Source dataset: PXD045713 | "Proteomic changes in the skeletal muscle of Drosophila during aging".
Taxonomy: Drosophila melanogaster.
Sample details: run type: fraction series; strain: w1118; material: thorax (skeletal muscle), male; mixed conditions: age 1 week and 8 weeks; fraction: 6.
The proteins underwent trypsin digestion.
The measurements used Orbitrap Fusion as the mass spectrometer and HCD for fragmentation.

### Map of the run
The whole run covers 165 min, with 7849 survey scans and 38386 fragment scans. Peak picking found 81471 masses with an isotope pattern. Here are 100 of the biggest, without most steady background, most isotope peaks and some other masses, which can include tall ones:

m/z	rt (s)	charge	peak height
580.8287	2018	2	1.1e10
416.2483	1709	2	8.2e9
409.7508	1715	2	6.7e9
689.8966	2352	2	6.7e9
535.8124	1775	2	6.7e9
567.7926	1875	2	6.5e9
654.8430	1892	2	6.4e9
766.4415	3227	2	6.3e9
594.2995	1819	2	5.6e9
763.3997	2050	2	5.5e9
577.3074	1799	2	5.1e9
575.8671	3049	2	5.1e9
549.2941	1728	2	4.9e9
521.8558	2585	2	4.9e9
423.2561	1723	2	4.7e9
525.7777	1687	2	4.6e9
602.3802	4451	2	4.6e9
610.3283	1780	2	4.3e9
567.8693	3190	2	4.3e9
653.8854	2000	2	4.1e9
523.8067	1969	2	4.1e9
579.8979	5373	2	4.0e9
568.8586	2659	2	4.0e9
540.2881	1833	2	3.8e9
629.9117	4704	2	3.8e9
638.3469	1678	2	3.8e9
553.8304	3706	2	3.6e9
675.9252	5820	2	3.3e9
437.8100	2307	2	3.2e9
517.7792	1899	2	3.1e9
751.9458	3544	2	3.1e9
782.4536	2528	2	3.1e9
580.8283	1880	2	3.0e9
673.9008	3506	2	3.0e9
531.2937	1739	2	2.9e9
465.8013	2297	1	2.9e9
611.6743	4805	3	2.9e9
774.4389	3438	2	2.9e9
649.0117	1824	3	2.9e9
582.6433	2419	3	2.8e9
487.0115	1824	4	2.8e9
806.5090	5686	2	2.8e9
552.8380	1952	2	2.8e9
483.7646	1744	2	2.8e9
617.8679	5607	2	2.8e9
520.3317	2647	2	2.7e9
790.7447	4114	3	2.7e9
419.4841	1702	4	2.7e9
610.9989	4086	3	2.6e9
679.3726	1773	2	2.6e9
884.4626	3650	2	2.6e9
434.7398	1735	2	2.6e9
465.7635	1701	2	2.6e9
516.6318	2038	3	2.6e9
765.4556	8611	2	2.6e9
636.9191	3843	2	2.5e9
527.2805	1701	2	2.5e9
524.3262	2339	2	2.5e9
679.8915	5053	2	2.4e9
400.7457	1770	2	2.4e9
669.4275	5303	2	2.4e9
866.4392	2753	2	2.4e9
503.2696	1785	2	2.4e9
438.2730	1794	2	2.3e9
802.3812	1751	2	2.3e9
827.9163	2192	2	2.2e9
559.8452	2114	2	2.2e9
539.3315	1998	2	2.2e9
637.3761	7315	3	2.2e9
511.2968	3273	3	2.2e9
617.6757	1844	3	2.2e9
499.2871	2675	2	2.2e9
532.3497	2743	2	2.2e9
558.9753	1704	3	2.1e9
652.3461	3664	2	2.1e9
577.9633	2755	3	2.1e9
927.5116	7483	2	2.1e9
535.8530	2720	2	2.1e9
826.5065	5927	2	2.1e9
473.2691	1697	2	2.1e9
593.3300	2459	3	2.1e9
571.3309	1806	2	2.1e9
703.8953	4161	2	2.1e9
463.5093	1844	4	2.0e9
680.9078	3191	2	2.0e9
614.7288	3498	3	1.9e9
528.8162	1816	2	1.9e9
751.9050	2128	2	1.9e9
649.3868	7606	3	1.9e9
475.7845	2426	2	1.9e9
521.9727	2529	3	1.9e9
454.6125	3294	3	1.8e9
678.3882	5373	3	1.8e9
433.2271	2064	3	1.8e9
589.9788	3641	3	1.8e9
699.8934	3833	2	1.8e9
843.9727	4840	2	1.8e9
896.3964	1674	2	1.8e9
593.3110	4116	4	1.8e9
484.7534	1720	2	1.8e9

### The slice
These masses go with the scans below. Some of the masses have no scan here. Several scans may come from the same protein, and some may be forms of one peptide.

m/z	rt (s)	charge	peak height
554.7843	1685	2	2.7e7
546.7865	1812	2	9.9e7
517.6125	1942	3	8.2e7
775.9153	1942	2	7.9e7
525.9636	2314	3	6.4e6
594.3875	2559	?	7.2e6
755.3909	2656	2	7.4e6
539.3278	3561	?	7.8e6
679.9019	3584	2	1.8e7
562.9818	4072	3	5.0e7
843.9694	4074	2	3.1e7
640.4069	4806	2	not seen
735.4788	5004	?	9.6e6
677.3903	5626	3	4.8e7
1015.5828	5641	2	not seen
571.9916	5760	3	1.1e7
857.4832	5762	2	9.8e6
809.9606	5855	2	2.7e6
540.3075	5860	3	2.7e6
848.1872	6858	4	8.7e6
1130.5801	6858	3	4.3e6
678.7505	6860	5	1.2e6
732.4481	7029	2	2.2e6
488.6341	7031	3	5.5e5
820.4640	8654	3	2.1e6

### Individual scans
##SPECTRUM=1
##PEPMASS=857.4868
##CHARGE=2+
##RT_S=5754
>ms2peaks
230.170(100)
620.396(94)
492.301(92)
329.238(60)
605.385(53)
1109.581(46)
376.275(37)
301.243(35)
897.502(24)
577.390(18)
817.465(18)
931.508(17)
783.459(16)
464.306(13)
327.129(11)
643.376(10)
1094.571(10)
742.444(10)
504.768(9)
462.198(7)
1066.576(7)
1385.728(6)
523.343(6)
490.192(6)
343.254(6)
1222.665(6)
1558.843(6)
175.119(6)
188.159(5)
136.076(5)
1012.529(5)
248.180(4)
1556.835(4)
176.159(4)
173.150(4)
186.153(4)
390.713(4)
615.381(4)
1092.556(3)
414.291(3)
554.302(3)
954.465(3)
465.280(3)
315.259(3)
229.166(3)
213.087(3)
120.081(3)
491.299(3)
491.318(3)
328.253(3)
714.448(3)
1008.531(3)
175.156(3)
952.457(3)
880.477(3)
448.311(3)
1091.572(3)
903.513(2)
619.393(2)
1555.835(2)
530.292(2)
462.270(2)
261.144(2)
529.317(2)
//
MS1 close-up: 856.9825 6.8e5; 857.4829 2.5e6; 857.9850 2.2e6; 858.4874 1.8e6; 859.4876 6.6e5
Suggested sequence: (+229.16)-VYLPDNYPFK(+229.16) (near certain)
Ions assigned:
m/z 230.170: tag ion
m/z 620.396: y3
m/z 492.301: b2
m/z 329.238: b1
m/z 605.385: b3
m/z 1109.581: y7
m/z 376.275: y1
m/z 301.243: a1
m/z 897.502: y5
m/z 577.390: a3
m/z 817.465: b5
m/z 931.508: b6
m/z 783.459: y4
m/z 464.306: a2
m/z 327.129: int(PDN)
m/z 1094.571: b7
m/z 1066.576: a7
m/z 1385.728: y9
m/z 523.343: y2
m/z 490.192: int(PDNY)
m/z 1222.665: y8
m/z 136.076: immonium Y
m/z 1012.529: y6
m/z 1092.556: y7-NH3
m/z 213.087: int(PD)
m/z 120.081: immonium F
m/z 880.477: y5-NH3
m/z 1091.572: y7-H2O
m/z 903.513: a6

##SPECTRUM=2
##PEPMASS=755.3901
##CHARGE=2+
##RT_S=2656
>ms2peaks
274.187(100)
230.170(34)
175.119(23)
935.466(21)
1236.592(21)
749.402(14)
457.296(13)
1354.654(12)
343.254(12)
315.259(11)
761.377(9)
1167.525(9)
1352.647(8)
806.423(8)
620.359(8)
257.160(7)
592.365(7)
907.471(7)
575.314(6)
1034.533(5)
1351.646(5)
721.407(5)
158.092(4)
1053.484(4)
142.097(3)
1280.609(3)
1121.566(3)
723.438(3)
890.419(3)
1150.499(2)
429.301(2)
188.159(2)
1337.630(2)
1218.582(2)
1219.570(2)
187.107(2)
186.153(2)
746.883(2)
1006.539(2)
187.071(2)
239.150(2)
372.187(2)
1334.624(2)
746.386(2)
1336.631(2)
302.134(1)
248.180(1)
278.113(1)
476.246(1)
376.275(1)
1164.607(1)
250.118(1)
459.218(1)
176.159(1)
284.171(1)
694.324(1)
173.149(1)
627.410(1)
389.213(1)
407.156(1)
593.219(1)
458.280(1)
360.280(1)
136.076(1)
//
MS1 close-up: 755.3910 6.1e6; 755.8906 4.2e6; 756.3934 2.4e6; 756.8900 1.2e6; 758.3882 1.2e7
Suggested sequence: (+229.16)-LNYEGEVSDVR (near certain)
Ions assigned:
m/z 274.187: y2
m/z 230.170: tag ion
m/z 175.119: y1
m/z 935.466: b6
m/z 1236.592: b9
m/z 749.402: b4
m/z 457.296: b2
m/z 343.254: b1
m/z 315.259: a1
m/z 761.377: y7
m/z 1167.525: y10
m/z 806.423: b5
m/z 620.359: b3
m/z 257.160: y2-NH3
m/z 592.365: a3
m/z 907.471: a6
m/z 575.314: y5
m/z 1034.533: b7
m/z 721.407: a4
m/z 158.092: y1-NH3
m/z 1053.484: y9
m/z 1121.566: b8
m/z 890.419: y8
m/z 1150.499: y10-NH3
m/z 429.301: a2
m/z 1218.582: b9-H2O
m/z 1219.570: b9-NH3
m/z 187.107: int(VS)
m/z 746.883: precursor-NH3++
m/z 1006.539: a7
m/z 187.071: int(EG)
m/z 372.187: y3-NH3
m/z 746.386: precursor-H2O++
m/z 302.134: int(VSD)
m/z 278.113: int(NY)
m/z 476.246: y4
m/z 250.118: int(NY-CO)
m/z 459.218: y4-NH3
m/z 389.213: y3
m/z 407.156: int(NYE)
m/z 136.076: immonium Y

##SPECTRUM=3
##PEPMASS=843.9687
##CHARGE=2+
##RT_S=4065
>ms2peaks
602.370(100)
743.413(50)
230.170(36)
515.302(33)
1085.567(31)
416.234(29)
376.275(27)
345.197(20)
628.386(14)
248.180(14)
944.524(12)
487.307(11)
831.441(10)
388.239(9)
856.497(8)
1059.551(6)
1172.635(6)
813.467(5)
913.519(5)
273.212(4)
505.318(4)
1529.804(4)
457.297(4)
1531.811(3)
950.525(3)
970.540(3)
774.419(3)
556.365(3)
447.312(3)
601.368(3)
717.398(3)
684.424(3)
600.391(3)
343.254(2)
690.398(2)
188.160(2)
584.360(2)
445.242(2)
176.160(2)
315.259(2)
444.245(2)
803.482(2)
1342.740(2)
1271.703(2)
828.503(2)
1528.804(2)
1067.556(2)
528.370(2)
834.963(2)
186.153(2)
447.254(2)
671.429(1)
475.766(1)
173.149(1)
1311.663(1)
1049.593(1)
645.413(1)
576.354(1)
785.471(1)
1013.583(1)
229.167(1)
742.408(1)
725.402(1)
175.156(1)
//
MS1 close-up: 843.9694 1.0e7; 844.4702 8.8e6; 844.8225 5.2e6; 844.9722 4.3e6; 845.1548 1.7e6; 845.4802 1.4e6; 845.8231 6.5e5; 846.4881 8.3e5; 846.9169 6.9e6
Suggested sequence: (+229.16)-DAVLDLGGDPEK(+229.16) (near certain)
Ions assigned:
m/z 602.370: y3
m/z 743.413: b5
m/z 230.170: tag ion
m/z 515.302: b3
m/z 1085.567: b9
m/z 416.234: b2
m/z 376.275: y1
m/z 345.197: b1
m/z 628.386: b4
m/z 944.524: y7
m/z 487.307: a3
m/z 831.441: y6
m/z 388.239: a2
m/z 856.497: b6
m/z 1059.551: y8
m/z 1172.635: y9
m/z 913.519: b7
m/z 505.318: y2
m/z 970.540: b8
m/z 774.419: y5
m/z 717.398: y4
m/z 600.391: a4
m/z 584.360: y3-H2O
m/z 1342.740: y11
m/z 1271.703: y10
m/z 828.503: a6
m/z 1067.556: b9-H2O
m/z 834.963: precursor-H2O++
m/z 1311.663: b11
m/z 725.402: b5-H2O

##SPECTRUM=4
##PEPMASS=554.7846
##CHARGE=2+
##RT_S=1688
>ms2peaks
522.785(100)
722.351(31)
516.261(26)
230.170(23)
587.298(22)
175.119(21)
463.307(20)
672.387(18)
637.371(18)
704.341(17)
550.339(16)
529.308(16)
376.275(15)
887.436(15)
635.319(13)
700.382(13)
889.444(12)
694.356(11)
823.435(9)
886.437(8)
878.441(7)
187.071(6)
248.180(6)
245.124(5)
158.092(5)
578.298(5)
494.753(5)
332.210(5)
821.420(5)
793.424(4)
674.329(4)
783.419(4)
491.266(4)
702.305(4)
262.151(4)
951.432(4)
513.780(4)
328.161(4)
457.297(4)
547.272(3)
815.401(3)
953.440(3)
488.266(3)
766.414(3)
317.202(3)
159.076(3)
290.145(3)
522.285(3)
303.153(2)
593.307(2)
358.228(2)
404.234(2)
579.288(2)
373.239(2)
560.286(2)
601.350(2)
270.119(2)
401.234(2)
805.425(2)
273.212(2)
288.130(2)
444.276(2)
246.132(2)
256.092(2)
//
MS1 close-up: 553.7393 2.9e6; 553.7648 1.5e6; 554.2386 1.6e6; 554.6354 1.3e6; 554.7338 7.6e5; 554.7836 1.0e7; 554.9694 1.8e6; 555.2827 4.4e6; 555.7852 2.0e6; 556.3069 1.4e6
Suggested sequence: (+229.16)-GNDAIM(+15.99)SR (near certain)
Ions assigned:
m/z 522.785: precursor-CH4SO++
m/z 516.261: b3
m/z 230.170: tag ion
m/z 587.298: b4
m/z 175.119: y1
m/z 672.387: a5
m/z 529.308: y5-CH4SO
m/z 700.382: b5
m/z 245.124: y2-NH3
m/z 158.092: y1-NH3
m/z 783.419: b6-CH4SO
m/z 262.151: y2
m/z 488.266: a3
m/z 593.307: y5
m/z 373.239: a2
m/z 401.234: b2

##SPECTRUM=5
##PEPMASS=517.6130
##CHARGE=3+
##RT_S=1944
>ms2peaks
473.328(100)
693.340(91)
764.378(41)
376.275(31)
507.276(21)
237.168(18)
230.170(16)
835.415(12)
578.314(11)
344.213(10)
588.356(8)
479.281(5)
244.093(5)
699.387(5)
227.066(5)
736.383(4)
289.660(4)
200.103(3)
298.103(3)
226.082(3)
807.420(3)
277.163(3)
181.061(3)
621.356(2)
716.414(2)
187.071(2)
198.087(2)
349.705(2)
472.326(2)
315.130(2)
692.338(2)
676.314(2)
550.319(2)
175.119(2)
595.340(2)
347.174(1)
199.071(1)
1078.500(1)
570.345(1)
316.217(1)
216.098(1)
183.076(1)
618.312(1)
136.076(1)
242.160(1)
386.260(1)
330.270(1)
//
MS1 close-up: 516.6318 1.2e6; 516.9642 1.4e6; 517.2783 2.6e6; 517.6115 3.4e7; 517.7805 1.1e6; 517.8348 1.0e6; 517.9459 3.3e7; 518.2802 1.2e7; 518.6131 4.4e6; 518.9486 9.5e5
Suggested sequence: (+229.16)-NYADAAQDPK(+229.16) (near certain)
Ions assigned:
m/z 473.328: y2
m/z 693.340: b4
m/z 764.378: b5
m/z 376.275: y1
m/z 507.276: b2
m/z 237.168: y2++
m/z 230.170: tag ion
m/z 835.415: b6
m/z 578.314: b3
m/z 344.213: b1
m/z 588.356: y3
m/z 479.281: a2
m/z 244.093: int(QD)
m/z 699.387: y4-NH3
m/z 736.383: a5
m/z 200.103: int(AQ)
m/z 807.420: a6
m/z 716.414: y4
m/z 187.071: int(AD)
m/z 349.705: y4-H2O++
m/z 315.130: int(AQD)
m/z 676.314: b4-NH3
m/z 550.319: a3
m/z 1078.500: b8
m/z 570.345: y3-H2O
m/z 316.217: a1
m/z 216.098: int(QD-CO)
m/z 136.076: immonium Y

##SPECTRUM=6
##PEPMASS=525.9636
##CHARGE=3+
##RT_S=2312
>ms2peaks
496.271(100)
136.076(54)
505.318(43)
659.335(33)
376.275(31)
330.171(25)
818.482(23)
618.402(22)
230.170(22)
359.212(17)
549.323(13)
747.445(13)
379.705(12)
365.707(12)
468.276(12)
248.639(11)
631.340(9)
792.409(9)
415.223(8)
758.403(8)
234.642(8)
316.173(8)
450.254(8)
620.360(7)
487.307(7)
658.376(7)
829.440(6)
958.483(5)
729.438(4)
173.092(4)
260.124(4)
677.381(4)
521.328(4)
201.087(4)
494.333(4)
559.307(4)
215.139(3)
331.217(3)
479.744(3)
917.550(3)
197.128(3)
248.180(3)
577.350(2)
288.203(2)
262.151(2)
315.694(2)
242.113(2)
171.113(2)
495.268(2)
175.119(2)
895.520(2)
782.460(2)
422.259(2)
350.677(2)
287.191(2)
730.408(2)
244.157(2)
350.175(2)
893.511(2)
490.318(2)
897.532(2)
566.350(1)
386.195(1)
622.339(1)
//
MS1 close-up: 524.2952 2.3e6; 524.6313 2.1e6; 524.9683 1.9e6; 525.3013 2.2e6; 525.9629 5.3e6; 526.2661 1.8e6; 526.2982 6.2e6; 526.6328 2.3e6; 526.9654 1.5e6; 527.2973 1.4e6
Suggested sequence: (+229.16)-EHYVAEIEK(+229.16) (near certain)
Ions assigned:
m/z 496.271: b2
m/z 136.076: immonium Y
m/z 505.318: y2
m/z 659.335: b3
m/z 376.275: y1
m/z 330.171: b3++
m/z 818.482: y5
m/z 618.402: y3
m/z 230.170: tag ion
m/z 359.212: b1
m/z 747.445: y4
m/z 379.705: b4++
m/z 468.276: a2
m/z 248.639: b2++
m/z 631.340: a3
m/z 415.223: b5++
m/z 758.403: b4
m/z 487.307: y2-H2O
m/z 829.440: b5
m/z 958.483: b6
m/z 729.438: y4-H2O
m/z 173.092: int(AE-CO)
m/z 201.087: int(AE)
m/z 331.217: a1
m/z 479.744: b6++
m/z 917.550: y6
m/z 171.113: int(VA)
m/z 730.408: a4
m/z 244.157: y2-H2O++

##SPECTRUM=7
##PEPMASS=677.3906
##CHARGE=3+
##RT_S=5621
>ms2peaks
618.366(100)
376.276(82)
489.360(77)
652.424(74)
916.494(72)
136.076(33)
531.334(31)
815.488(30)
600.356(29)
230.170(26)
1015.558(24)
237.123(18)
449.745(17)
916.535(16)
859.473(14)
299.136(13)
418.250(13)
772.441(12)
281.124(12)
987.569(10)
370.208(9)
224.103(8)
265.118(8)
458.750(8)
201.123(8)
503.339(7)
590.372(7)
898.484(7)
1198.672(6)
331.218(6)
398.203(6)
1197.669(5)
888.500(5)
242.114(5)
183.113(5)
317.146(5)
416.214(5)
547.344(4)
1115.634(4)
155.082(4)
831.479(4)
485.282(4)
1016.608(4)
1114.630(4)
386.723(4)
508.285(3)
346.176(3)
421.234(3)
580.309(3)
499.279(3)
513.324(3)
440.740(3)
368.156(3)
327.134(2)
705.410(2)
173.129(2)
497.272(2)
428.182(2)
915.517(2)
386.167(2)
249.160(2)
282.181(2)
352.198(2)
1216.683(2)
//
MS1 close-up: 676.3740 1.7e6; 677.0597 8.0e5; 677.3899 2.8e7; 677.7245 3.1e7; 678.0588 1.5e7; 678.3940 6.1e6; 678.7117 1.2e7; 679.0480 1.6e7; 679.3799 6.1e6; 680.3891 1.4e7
Suggested sequence: (+229.16)-TSLSPGSGVVTYYLK(+229.16) (near certain)
Ions assigned:
m/z 618.366: b4
m/z 376.276: y1
m/z 489.360: y2
m/z 652.424: y3
m/z 916.494: b8
m/z 136.076: immonium Y
m/z 531.334: b3
m/z 815.488: y4
m/z 600.356: b4-H2O
m/z 230.170: tag ion
m/z 1015.558: b9
m/z 237.123: int(TY-CO)
m/z 916.535: y5
m/z 859.473: b7
m/z 299.136: int(PGSG)
m/z 418.250: b2
m/z 772.441: b6
m/z 987.569: a9
m/z 224.103: int(SPG-H2O)
m/z 265.118: int(TY)
m/z 201.123: int(SL)
m/z 503.339: a3
m/z 590.372: a4
m/z 898.484: b8-H2O
m/z 1198.672: b11-H2O 13C
m/z 331.218: b1
m/z 398.203: int(PGSGV)
m/z 1197.669: b11-H2O
m/z 888.500: a8
m/z 242.114: int(SPG)
m/z 183.113: int(SL-H2O)
m/z 1115.634: b10 13C
m/z 155.082: int(PG)
m/z 831.479: a7
m/z 1114.630: b10
m/z 513.324: b3-H2O
m/z 327.134: int(YY)
m/z 173.129: int(SL-CO)
m/z 497.272: int(PGSGVV)
m/z 428.182: int(TYY)

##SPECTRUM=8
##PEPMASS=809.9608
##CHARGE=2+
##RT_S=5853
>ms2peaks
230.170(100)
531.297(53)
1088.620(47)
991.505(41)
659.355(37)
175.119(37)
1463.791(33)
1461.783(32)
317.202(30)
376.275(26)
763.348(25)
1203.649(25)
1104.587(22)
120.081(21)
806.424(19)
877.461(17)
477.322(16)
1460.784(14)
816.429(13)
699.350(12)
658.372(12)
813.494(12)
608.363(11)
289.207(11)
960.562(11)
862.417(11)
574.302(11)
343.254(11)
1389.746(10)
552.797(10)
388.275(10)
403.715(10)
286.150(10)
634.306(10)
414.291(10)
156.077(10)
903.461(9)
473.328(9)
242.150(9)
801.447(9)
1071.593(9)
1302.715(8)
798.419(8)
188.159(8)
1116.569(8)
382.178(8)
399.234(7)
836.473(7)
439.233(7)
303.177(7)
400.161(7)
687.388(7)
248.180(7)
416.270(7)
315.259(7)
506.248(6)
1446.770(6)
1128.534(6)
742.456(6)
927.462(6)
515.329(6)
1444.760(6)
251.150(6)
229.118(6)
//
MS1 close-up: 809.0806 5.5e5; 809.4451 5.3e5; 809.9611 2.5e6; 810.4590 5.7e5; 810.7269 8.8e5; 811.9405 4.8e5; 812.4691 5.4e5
Suggested sequence: (+229.16)-SVDQFANLVLQR (near certain)
Ions assigned:
m/z 230.170: tag ion
m/z 531.297: b3
m/z 1088.620: y9
m/z 991.505: b7
m/z 659.355: b4
m/z 175.119: y1
m/z 317.202: b1
m/z 1203.649: b9
m/z 1104.587: b8
m/z 120.081: immonium F
m/z 806.424: b5
m/z 877.461: b6
m/z 813.494: y7
m/z 289.207: a1
m/z 960.562: y8
m/z 388.275: a2
m/z 286.150: y2-NH3
m/z 242.150: int(LQ)
m/z 801.447: precursor-NH3++
m/z 1071.593: y9-NH3
m/z 1302.715: y11
m/z 399.234: y3-NH3
m/z 303.177: y2
m/z 416.270: b2
m/z 742.456: y6
m/z 515.329: y4

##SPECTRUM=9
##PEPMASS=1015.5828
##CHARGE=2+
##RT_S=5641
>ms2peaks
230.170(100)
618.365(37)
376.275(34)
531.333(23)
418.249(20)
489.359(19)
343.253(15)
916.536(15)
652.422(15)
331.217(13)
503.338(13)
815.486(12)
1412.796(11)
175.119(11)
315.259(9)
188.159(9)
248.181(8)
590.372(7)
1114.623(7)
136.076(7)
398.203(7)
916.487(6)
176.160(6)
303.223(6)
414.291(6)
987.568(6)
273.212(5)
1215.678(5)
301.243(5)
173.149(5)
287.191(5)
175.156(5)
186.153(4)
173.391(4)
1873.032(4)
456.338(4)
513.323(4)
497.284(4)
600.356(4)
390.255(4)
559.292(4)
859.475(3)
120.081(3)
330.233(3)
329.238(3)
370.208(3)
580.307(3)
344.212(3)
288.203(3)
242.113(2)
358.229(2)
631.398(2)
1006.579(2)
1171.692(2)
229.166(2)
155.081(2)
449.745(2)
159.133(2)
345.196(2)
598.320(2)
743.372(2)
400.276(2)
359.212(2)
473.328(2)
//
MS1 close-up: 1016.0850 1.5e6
Same neutral mass as scan 7, at another charge and at about the same time. The peaks in common include that scan's b7, b8, b10, y1, y2, y3, y4 and y5.
Suggested sequence: (+229.16)-TSLSPGSGVVTYYLK(+229.16) (near certain)
Ions assigned:
m/z 230.170: tag ion
m/z 618.365: b4
m/z 376.275: y1
m/z 531.333: b3
m/z 418.249: b2
m/z 489.359: y2
m/z 916.536: y5
m/z 652.422: y3
m/z 331.217: b1
m/z 503.338: a3
m/z 815.486: y4
m/z 1412.796: y11
m/z 590.372: a4
m/z 1114.623: b10
m/z 136.076: immonium Y
m/z 398.203: int(PGSGV)
m/z 916.487: b8
m/z 303.223: a1
m/z 1215.678: b11
m/z 513.323: b3-H2O
m/z 600.356: b4-H2O
m/z 390.255: a2
m/z 859.475: b7
m/z 242.113: int(SPG)
m/z 1006.579: precursor-H2O++
m/z 1171.692: y8
m/z 155.081: int(PG)

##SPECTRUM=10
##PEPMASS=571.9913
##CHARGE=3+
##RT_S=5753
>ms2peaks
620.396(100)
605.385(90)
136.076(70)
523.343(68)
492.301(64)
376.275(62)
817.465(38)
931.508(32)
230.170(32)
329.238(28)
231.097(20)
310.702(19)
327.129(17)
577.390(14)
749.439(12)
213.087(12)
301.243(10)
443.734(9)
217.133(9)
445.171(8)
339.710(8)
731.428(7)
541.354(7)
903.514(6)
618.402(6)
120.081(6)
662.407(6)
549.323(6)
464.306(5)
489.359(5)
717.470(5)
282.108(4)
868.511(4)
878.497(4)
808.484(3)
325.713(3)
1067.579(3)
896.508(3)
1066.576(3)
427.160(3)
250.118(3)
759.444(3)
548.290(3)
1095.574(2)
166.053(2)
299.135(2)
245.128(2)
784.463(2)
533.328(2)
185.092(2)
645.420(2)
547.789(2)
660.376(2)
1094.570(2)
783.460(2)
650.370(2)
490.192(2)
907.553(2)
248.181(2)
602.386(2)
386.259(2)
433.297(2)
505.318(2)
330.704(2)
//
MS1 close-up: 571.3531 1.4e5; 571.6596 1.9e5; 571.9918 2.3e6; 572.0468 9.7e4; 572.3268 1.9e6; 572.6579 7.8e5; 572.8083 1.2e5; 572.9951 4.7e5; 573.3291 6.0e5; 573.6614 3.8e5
The same neutral mass as scan 1, at another charge and at about the same time. The peaks in common include scan 1's b3, b5, b6, b7, y1, y2, y3 and y4.
Suggested sequence: (+229.16)-VYLPDNYPFK(+229.16) (near certain)
Ions assigned:
m/z 620.396: y3
m/z 605.385: b3
m/z 136.076: immonium Y
m/z 523.343: y2
m/z 492.301: b2
m/z 376.275: y1
m/z 817.465: b5
m/z 931.508: b6
m/z 230.170: tag ion
m/z 329.238: b1
m/z 310.702: y3++
m/z 327.129: int(PDN)
m/z 577.390: a3
m/z 213.087: int(PD)
m/z 301.243: a1
m/z 217.133: int(PF-CO)
m/z 903.514: a6
m/z 120.081: immonium F
m/z 464.306: a2
m/z 1067.579: a7 13C
m/z 1066.576: a7
m/z 1095.574: b7 13C
m/z 245.128: int(PF)
m/z 185.092: int(PD-CO)
m/z 1094.570: b7
m/z 783.460: y4
m/z 490.192: int(PDNY)
m/z 602.386: y3-H2O

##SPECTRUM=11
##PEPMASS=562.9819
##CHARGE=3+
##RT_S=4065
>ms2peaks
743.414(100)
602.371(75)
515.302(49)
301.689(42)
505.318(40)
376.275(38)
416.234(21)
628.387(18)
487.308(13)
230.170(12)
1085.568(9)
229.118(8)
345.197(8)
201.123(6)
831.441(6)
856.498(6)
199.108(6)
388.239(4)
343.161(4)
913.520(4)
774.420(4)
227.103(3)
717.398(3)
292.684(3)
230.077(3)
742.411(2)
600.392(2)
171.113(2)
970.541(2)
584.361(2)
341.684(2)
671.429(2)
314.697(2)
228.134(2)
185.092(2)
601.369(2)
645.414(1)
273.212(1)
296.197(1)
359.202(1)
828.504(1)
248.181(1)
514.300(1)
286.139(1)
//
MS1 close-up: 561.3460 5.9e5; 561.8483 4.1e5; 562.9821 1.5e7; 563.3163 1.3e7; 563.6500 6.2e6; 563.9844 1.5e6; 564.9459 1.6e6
The same neutral mass as scan 3, at another charge and at about the same time. Recurring here: scan 3's b8, b9, y1, y2, y3, y4, y5 and y6.
Suggested sequence: (+229.16)-DAVLDLGGDPEK(+229.16) (near certain)
Ions assigned:
m/z 743.414: b5
m/z 602.371: y3
m/z 515.302: b3
m/z 301.689: y3++
m/z 505.318: y2
m/z 376.275: y1
m/z 416.234: b2
m/z 628.387: b4
m/z 487.308: a3
m/z 230.170: tag ion
m/z 1085.568: b9
m/z 229.118: int(LD)
m/z 345.197: b1
m/z 201.123: int(LD-CO)
m/z 831.441: y6
m/z 856.498: b6
m/z 199.108: int(PE-CO)
m/z 388.239: a2
m/z 343.161: int(DLGG)
m/z 913.520: b7
m/z 774.420: y5
m/z 227.103: int(PE)
m/z 717.398: y4
m/z 292.684: y3-H2O++
m/z 230.077: int(GGD)
m/z 600.392: a4
m/z 171.113: int(AV)
m/z 970.541: b8
m/z 584.361: y3-H2O
m/z 228.134: int(LGG)
m/z 359.202: y4++
m/z 828.504: a6
m/z 286.139: int(DLG)

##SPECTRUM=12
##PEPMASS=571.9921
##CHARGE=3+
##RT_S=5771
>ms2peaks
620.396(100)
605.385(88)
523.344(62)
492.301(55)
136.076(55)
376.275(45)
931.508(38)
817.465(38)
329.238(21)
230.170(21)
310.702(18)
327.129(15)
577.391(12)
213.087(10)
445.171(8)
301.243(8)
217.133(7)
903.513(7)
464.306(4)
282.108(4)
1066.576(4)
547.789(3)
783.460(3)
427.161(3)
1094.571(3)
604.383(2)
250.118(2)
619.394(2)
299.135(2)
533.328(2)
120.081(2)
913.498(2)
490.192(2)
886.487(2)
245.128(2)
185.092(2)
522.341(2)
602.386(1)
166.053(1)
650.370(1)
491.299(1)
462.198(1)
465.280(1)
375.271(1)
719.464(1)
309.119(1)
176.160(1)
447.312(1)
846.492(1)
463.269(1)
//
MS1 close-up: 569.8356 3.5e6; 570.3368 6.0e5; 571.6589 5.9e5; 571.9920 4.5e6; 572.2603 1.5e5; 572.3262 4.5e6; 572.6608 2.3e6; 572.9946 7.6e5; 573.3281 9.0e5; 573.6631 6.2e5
Same precursor as scan 10 and at about the same time. The peaks in common include scan 10's b5, b6, b7, y1, y2, y3, y3++ and y4.
Suggested sequence: (+229.16)-VYLPDNYPFK(+229.16) (near certain)
Ions assigned:
m/z 620.396: y3
m/z 605.385: b3
m/z 523.344: y2
m/z 492.301: b2
m/z 136.076: immonium Y
m/z 376.275: y1
m/z 931.508: b6
m/z 817.465: b5
m/z 329.238: b1
m/z 230.170: tag ion
m/z 310.702: y3++
m/z 327.129: int(PDN)
m/z 577.391: a3
m/z 213.087: int(PD)
m/z 301.243: a1
m/z 217.133: int(PF-CO)
m/z 903.513: a6
m/z 464.306: a2
m/z 1066.576: a7
m/z 783.460: y4
m/z 1094.571: b7
m/z 120.081: immonium F
m/z 913.498: b6-H2O
m/z 490.192: int(PDNY)
m/z 245.128: int(PF)
m/z 185.092: int(PD-CO)
m/z 602.386: y3-H2O

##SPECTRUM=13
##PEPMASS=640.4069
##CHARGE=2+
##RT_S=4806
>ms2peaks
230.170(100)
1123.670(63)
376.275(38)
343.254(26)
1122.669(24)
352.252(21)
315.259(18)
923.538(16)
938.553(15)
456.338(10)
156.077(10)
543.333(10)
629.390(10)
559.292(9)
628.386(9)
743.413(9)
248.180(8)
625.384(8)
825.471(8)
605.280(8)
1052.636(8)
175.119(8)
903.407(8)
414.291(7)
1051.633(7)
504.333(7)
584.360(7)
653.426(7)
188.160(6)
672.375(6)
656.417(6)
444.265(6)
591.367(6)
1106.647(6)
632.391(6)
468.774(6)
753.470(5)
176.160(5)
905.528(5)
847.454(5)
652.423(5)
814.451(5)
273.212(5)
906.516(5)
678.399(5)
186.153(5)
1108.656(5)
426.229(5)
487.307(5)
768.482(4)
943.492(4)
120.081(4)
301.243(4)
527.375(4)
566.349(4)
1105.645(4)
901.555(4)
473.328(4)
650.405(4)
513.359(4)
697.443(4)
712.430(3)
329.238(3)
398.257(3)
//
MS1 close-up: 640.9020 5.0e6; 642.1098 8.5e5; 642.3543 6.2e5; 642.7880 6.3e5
Suggested sequence: (+229.16)-IIGDLYK(+229.16) (very likely)
Ions assigned:
m/z 230.170: tag ion
m/z 376.275: y1
m/z 343.254: b1
m/z 315.259: a1
m/z 456.338: b2
m/z 628.386: b4
m/z 652.423: y3
m/z 513.359: b3

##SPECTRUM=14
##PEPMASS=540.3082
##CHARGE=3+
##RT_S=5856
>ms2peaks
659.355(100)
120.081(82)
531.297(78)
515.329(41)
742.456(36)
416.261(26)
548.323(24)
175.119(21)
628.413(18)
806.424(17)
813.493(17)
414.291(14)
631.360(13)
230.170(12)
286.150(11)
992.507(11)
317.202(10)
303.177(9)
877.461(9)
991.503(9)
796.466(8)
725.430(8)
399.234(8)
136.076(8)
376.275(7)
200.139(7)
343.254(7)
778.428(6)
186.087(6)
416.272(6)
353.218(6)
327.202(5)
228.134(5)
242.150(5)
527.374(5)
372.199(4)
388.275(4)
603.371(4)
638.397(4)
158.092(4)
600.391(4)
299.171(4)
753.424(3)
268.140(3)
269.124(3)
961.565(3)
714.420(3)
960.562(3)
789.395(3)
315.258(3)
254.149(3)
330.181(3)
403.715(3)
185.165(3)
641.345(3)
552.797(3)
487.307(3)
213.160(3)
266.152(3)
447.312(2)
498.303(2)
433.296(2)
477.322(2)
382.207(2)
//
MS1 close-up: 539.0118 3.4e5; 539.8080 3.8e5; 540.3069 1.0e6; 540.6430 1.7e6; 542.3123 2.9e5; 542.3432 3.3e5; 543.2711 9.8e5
The same neutral mass as scan 8, at another charge and at about the same time. Shared peaks include scan 8's b6, b7, y1, y2, y4, y6, y7 and y8.
Suggested sequence: (+229.16)-SVDQFANLVLQR (near certain)
Ions assigned:
m/z 659.355: b4
m/z 120.081: immonium F
m/z 531.297: b3
m/z 515.329: y4
m/z 742.456: y6
m/z 416.261: y3
m/z 175.119: y1
m/z 628.413: y5
m/z 806.424: b5
m/z 813.493: y7
m/z 631.360: a4
m/z 230.170: tag ion
m/z 286.150: y2-NH3
m/z 317.202: b1
m/z 303.177: y2
m/z 877.461: b6
m/z 991.503: b7
m/z 796.466: y7-NH3
m/z 725.430: y6-NH3
m/z 399.234: y3-NH3
m/z 200.139: int(NL-CO)
m/z 778.428: a5
m/z 186.087: int(AN)
m/z 416.272: b2
m/z 327.202: int(NLV)
m/z 228.134: int(NL)
m/z 242.150: int(LQ)
m/z 388.275: a2
m/z 158.092: y1-NH3
m/z 299.171: int(ANL)
m/z 961.565: y8 13C
m/z 960.562: y8
m/z 789.395: b5-NH3
m/z 185.165: int(LV-CO)
m/z 641.345: b4-H2O
m/z 213.160: int(LV)
m/z 498.303: y4-NH3

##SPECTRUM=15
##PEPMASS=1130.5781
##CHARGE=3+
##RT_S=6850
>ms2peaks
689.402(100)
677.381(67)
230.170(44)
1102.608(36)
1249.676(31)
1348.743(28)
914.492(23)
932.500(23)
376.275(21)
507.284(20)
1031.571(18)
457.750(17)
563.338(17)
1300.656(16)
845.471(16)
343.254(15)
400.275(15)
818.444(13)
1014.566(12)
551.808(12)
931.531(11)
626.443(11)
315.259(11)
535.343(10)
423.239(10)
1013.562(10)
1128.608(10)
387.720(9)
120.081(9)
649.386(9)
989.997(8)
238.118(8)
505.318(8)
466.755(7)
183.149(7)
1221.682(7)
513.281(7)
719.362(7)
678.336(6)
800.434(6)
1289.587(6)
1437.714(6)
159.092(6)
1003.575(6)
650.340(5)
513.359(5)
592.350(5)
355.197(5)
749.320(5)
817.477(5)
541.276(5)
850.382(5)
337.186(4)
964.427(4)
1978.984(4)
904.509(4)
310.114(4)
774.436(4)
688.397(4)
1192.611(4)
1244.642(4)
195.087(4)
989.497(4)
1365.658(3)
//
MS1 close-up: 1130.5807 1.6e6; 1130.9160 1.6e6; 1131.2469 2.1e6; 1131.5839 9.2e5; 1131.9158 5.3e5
Suggested sequence: (+229.16)-IGYNPASVAFVPISGWHGDNM(+15.99)LEPSEK(+229.16) (near certain)
Ions assigned:
m/z 689.402: y4
m/z 677.381: b4
m/z 230.170: tag ion
m/z 1102.608: b9
m/z 1249.676: b10
m/z 1348.743: b11
m/z 914.492: b7-H2O
m/z 932.500: b7
m/z 376.275: y1
m/z 1031.571: b8
m/z 457.750: y6-NH3++
m/z 563.338: b3
m/z 1300.656: y10-CH4SO
m/z 845.471: b6
m/z 343.254: b1
m/z 400.275: b2
m/z 818.444: y5
m/z 1014.566: y7-CH4SO
m/z 931.531: y6
m/z 315.259: a1
m/z 535.343: a3
m/z 1013.562: b8-H2O
m/z 1128.608: y8-CH4SO
m/z 120.081: immonium F
m/z 649.386: a4
m/z 505.318: y2
m/z 1221.682: a10
m/z 678.336: int(PISGWH)
m/z 800.434: y5-H2O
m/z 1437.714: y11-CH4SO
m/z 159.092: immonium W
m/z 1003.575: a8
m/z 592.350: y3
m/z 355.197: int(PASV)
m/z 817.477: a6
m/z 541.276: int(PISGW)
m/z 904.509: a7
m/z 310.114: int(HGD)
m/z 774.436: b5
m/z 1192.611: y8
m/z 195.087: int(HG)

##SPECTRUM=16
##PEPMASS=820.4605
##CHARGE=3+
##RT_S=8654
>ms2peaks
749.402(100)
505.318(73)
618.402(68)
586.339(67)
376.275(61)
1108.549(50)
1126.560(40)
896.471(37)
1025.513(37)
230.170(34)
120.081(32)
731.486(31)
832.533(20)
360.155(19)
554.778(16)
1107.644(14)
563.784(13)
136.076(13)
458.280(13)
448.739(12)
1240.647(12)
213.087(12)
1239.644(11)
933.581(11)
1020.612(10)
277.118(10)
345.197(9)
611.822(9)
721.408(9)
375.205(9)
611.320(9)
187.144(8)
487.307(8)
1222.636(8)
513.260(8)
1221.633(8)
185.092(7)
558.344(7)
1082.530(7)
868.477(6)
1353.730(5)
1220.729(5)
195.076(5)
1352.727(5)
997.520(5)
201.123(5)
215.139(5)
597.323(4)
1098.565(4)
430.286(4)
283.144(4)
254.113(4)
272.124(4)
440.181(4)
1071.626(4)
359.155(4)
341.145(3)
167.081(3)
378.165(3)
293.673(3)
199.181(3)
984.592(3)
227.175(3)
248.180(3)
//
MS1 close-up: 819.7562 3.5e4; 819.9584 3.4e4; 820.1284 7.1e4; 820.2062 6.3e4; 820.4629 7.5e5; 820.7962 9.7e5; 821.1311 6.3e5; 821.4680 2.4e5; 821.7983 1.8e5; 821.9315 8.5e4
Suggested sequence: (+229.16)-DLQYFETILSSTTLLEK(+229.16) (near certain)
Ions assigned:
m/z 749.402: b4
m/z 505.318: y2
m/z 618.402: y3
m/z 586.339: b3
m/z 376.275: y1
m/z 1108.549: b7-H2O
m/z 1126.560: b7
m/z 896.471: b5
m/z 1025.513: b6
m/z 230.170: tag ion
m/z 120.081: immonium F
m/z 731.486: y4
m/z 832.533: y5
m/z 360.155: int(FET-H2O)
m/z 1107.644: y8
m/z 136.076: immonium Y
m/z 458.280: b2
m/z 1240.647: b8 13C
m/z 1239.644: b8
m/z 933.581: y6
m/z 1020.612: y7
m/z 277.118: int(FE)
m/z 345.197: b1
m/z 721.408: a4
m/z 187.144: int(TI-CO)
m/z 487.307: y2-H2O
m/z 1222.636: b8-H2O 13C
m/z 1221.633: b8-H2O
m/z 558.344: a3
m/z 868.477: a5
m/z 1353.730: b9 13C
m/z 1220.729: y9
m/z 1352.727: b9
m/z 997.520: a6
m/z 201.123: int(LS)
m/z 215.139: int(TI)
m/z 1098.565: a7
m/z 430.286: a2
m/z 440.181: int(YFE)
m/z 378.165: int(FET)
m/z 199.181: int(IL-CO)
m/z 227.175: int(IL)

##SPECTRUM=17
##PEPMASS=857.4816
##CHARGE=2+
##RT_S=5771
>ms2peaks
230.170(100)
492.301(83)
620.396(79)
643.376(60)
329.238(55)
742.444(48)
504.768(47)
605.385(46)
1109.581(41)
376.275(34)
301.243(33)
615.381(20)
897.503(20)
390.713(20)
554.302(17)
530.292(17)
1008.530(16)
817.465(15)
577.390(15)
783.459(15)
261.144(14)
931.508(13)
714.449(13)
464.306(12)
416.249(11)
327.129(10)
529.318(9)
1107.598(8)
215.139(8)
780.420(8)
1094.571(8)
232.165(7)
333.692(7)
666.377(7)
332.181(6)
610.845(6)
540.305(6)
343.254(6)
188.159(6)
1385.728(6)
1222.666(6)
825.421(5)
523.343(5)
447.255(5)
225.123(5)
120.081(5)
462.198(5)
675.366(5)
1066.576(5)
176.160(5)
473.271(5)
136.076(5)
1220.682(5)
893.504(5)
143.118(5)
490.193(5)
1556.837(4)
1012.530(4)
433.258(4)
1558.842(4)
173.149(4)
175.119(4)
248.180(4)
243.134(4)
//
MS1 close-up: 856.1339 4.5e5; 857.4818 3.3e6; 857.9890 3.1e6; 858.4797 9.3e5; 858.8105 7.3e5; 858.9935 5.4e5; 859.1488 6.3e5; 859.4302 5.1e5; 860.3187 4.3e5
The same neutral mass as scan 10, at another charge and at about the same time. The peaks in common include that scan's b3, b5, b6, b7, y1, y2, y3 and y4.
Suggested sequence: (+229.16)-VYLPDNYPFK(+229.16) (near certain)
Ions assigned:
m/z 230.170: tag ion
m/z 492.301: b2
m/z 620.396: y3
m/z 329.238: b1
m/z 605.385: b3
m/z 1109.581: y7
m/z 376.275: y1
m/z 301.243: a1
m/z 897.503: y5
m/z 817.465: b5
m/z 577.390: a3
m/z 783.459: y4
m/z 931.508: b6
m/z 464.306: a2
m/z 327.129: int(PDN)
m/z 1094.571: b7
m/z 1385.728: y9
m/z 1222.666: y8
m/z 523.343: y2
m/z 120.081: immonium F
m/z 1066.576: a7
m/z 136.076: immonium Y
m/z 490.193: int(PDNY)
m/z 1012.530: y6

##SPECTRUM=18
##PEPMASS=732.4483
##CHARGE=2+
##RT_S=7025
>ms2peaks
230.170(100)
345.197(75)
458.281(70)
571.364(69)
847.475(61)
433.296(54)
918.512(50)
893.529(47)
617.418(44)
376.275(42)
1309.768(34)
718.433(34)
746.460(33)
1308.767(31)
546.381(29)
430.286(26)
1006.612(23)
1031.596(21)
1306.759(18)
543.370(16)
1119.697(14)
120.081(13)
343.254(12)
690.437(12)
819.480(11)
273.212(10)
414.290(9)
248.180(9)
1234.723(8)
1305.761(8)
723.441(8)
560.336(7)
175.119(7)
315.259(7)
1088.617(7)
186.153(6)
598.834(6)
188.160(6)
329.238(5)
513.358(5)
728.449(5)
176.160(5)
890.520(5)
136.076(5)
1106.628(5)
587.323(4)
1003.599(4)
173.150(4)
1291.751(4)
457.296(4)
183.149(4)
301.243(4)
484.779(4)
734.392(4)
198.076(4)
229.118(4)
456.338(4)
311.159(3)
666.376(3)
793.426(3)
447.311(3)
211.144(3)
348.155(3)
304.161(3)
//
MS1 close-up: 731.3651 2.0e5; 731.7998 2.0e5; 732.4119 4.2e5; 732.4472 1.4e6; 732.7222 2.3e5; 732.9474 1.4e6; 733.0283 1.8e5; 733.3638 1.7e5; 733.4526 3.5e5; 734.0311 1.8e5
Suggested sequence: (+229.16)-DLLFEALGK(+229.16) (near certain)
Ions assigned:
m/z 230.170: tag ion
m/z 345.197: b1
m/z 458.281: b2
m/z 571.364: b3
m/z 847.475: b5
m/z 433.296: y2
m/z 918.512: b6
m/z 893.529: y6
m/z 617.418: y4
m/z 376.275: y1
m/z 718.433: b4
m/z 746.460: y5
m/z 546.381: y3
m/z 430.286: a2
m/z 1006.612: y7
m/z 1031.596: b7
m/z 543.370: a3
m/z 1119.697: y8
m/z 120.081: immonium F
m/z 690.437: a4
m/z 819.480: a5
m/z 723.441: precursor-H2O++
m/z 1088.617: b8
m/z 728.449: y5-H2O
m/z 890.520: a6
m/z 1003.599: a7
m/z 348.155: int(FEA)

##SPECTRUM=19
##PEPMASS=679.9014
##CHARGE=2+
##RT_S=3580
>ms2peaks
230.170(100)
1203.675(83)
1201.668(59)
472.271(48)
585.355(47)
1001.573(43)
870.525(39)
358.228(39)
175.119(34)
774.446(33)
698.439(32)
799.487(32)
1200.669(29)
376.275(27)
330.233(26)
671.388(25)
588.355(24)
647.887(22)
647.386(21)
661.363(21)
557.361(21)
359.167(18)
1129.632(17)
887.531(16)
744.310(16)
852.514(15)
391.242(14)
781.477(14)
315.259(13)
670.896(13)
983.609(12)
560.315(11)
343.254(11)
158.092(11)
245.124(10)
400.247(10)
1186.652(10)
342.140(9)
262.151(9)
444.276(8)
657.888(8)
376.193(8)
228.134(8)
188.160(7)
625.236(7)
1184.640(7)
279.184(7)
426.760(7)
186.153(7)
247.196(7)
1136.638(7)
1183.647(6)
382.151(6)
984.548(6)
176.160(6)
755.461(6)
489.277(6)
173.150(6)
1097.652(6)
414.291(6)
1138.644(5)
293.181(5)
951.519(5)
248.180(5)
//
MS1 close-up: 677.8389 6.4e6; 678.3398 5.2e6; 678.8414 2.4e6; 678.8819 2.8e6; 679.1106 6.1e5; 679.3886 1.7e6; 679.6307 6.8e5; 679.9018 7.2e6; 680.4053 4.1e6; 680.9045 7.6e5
Suggested sequence: (+229.16)-QNILTAINSR (near certain)
Ions assigned:
m/z 230.170: tag ion
m/z 472.271: b2
m/z 585.355: b3
m/z 1001.573: y9
m/z 870.525: b6
m/z 358.228: b1
m/z 175.119: y1
m/z 774.446: y7
m/z 698.439: b4
m/z 799.487: b5
m/z 330.233: a1
m/z 671.388: precursor-NH3++
m/z 661.363: y6
m/z 557.361: a3
m/z 359.167: y3-NH3
m/z 887.531: y8
m/z 852.514: b6-H2O
m/z 781.477: b5-H2O
m/z 670.896: precursor-H2O++
m/z 983.609: b7
m/z 560.315: y5
m/z 158.092: y1-NH3
m/z 245.124: y2-NH3
m/z 262.151: y2
m/z 376.193: y3
m/z 228.134: int(NI)
m/z 984.548: y9-NH3
m/z 489.277: y4
m/z 1097.652: b8

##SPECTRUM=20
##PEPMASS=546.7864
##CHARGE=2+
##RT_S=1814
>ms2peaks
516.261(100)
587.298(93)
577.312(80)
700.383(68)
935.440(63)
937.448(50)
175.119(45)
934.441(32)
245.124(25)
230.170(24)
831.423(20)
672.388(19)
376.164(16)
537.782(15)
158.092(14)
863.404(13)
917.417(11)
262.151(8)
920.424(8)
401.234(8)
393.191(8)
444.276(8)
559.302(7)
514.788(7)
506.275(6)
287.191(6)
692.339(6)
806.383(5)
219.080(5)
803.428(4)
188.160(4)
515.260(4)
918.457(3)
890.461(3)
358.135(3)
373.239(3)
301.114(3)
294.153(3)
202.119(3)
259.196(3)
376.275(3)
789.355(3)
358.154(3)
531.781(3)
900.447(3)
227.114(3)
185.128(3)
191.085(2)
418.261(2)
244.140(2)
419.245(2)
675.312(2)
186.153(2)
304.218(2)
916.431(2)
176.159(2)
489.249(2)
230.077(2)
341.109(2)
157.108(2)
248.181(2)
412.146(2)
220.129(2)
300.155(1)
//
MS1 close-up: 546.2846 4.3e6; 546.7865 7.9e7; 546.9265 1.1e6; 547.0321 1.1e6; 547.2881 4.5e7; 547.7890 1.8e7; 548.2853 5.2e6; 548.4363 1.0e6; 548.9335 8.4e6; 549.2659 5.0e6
Relative to scan 4, the neutral mass is about 16.00 Da lighter. Shared peaks include that scan's b2, b3, b4, b5, y1 and y2. Shifted by that mass: that scan's y5 to 577.312.
Suggested sequence: (+229.16)-GNDAIMSR (near certain)
Ions assigned:
m/z 516.261: b3
m/z 587.298: b4
m/z 577.312: y5
m/z 700.383: b5
m/z 175.119: y1
m/z 245.124: y2-NH3
m/z 230.170: tag ion
m/z 831.423: b6
m/z 672.388: a5
m/z 376.164: y3-NH3
m/z 537.782: precursor-H2O++
m/z 158.092: y1-NH3
m/z 262.151: y2
m/z 401.234: b2
m/z 393.191: y3
m/z 559.302: y5-H2O
m/z 506.275: y4
m/z 287.191: b1
m/z 692.339: y6
m/z 806.383: y7
m/z 219.080: int(MS)
m/z 803.428: a6
m/z 918.457: b7
m/z 890.461: a7
m/z 373.239: a2
m/z 301.114: int(NDA)
m/z 259.196: a1
m/z 789.355: y7-NH3
m/z 900.447: b7-H2O
m/z 185.128: int(AI)
m/z 191.085: int(MS-CO)
m/z 244.140: y2-H2O
m/z 675.312: y6-NH3
m/z 489.249: y4-NH3
m/z 230.077: int(ND)
m/z 157.108: y1-H2O
m/z 300.155: int(DAI)

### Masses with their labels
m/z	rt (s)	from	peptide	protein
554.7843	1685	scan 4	(+229.16)-GNDAIM(+15.99)SR	Cytoplasmic aconitate hydratase (C7LA95)
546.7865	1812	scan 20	(+229.16)-GNDAIMSR	Cytoplasmic aconitate hydratase (C7LA95)
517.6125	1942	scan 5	(+229.16)-NYADAAQDPK(+229.16)	Cytoplasmic aconitate hydratase (C7LA95)
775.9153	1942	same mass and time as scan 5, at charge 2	(+229.16)-NYADAAQDPK(+229.16)	Cytoplasmic aconitate hydratase (C7LA95)
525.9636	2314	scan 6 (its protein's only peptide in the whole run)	(+229.16)-EHYVAEIEK(+229.16)	Alg1 (rests on one peptide)
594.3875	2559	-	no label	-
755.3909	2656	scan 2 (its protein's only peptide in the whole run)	(+229.16)-LNYEGEVSDVR	FI23935p1 (T1W1L4) (rests on one peptide)
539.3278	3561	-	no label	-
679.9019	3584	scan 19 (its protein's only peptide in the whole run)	(+229.16)-QNILTAINSR	ORF (rests on one peptide)
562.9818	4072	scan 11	(+229.16)-DAVLDLGGDPEK(+229.16)	Cytoplasmic aconitate hydratase (C7LA95)
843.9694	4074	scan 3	(+229.16)-DAVLDLGGDPEK(+229.16)	Cytoplasmic aconitate hydratase (C7LA95)
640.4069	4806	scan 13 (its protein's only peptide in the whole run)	(+229.16)-IIGDLYK(+229.16)	Sec71 (rests on one peptide)
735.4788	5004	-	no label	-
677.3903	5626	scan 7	(+229.16)-TSLSPGSGVVTYYLK(+229.16)	Cytoplasmic aconitate hydratase (C7LA95)
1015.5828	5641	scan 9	(+229.16)-TSLSPGSGVVTYYLK(+229.16)	Cytoplasmic aconitate hydratase (C7LA95)
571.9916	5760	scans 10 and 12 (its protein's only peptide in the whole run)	(+229.16)-VYLPDNYPFK(+229.16)	UbcE2H (rests on one peptide)
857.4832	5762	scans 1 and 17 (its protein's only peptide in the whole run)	(+229.16)-VYLPDNYPFK(+229.16)	UbcE2H (rests on one peptide)
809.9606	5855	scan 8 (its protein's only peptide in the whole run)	(+229.16)-SVDQFANLVLQR	U6 snRNA-associated Sm-like protein LSm1 (Q4V6R8) (rests on one peptide)
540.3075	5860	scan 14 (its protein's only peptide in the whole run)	(+229.16)-SVDQFANLVLQR	U6 snRNA-associated Sm-like protein LSm1 (Q4V6R8) (rests on one peptide)
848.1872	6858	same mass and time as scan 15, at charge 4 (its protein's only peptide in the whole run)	(+229.16)-IGYNPASVAFVPISGWHGDNM(+15.99)LEPSEK(+229.16)	eEF1alpha2 (rests on one peptide)
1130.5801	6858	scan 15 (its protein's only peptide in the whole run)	(+229.16)-IGYNPASVAFVPISGWHGDNM(+15.99)LEPSEK(+229.16)	eEF1alpha2 (rests on one peptide)
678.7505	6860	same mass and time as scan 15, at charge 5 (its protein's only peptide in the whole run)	(+229.16)-IGYNPASVAFVPISGWHGDNM(+15.99)LEPSEK(+229.16)	eEF1alpha2 (rests on one peptide)
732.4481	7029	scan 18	(+229.16)-DLLFEALGK(+229.16)	beta-PheRS
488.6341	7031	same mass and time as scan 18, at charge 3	(+229.16)-DLLFEALGK(+229.16)	beta-PheRS
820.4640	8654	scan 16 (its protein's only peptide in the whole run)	(+229.16)-DLQYFETILSSTTLLEK(+229.16)	Cyp4d20 (rests on one peptide)

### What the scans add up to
- Scans 3, 4, 5, 7, 9, 11 and 20: 4 peptides of Cytoplasmic aconitate hydratase (C7LA95). These scans cover residues 139-150, 387-396, 512-526 and 757-764 of its 932 residues.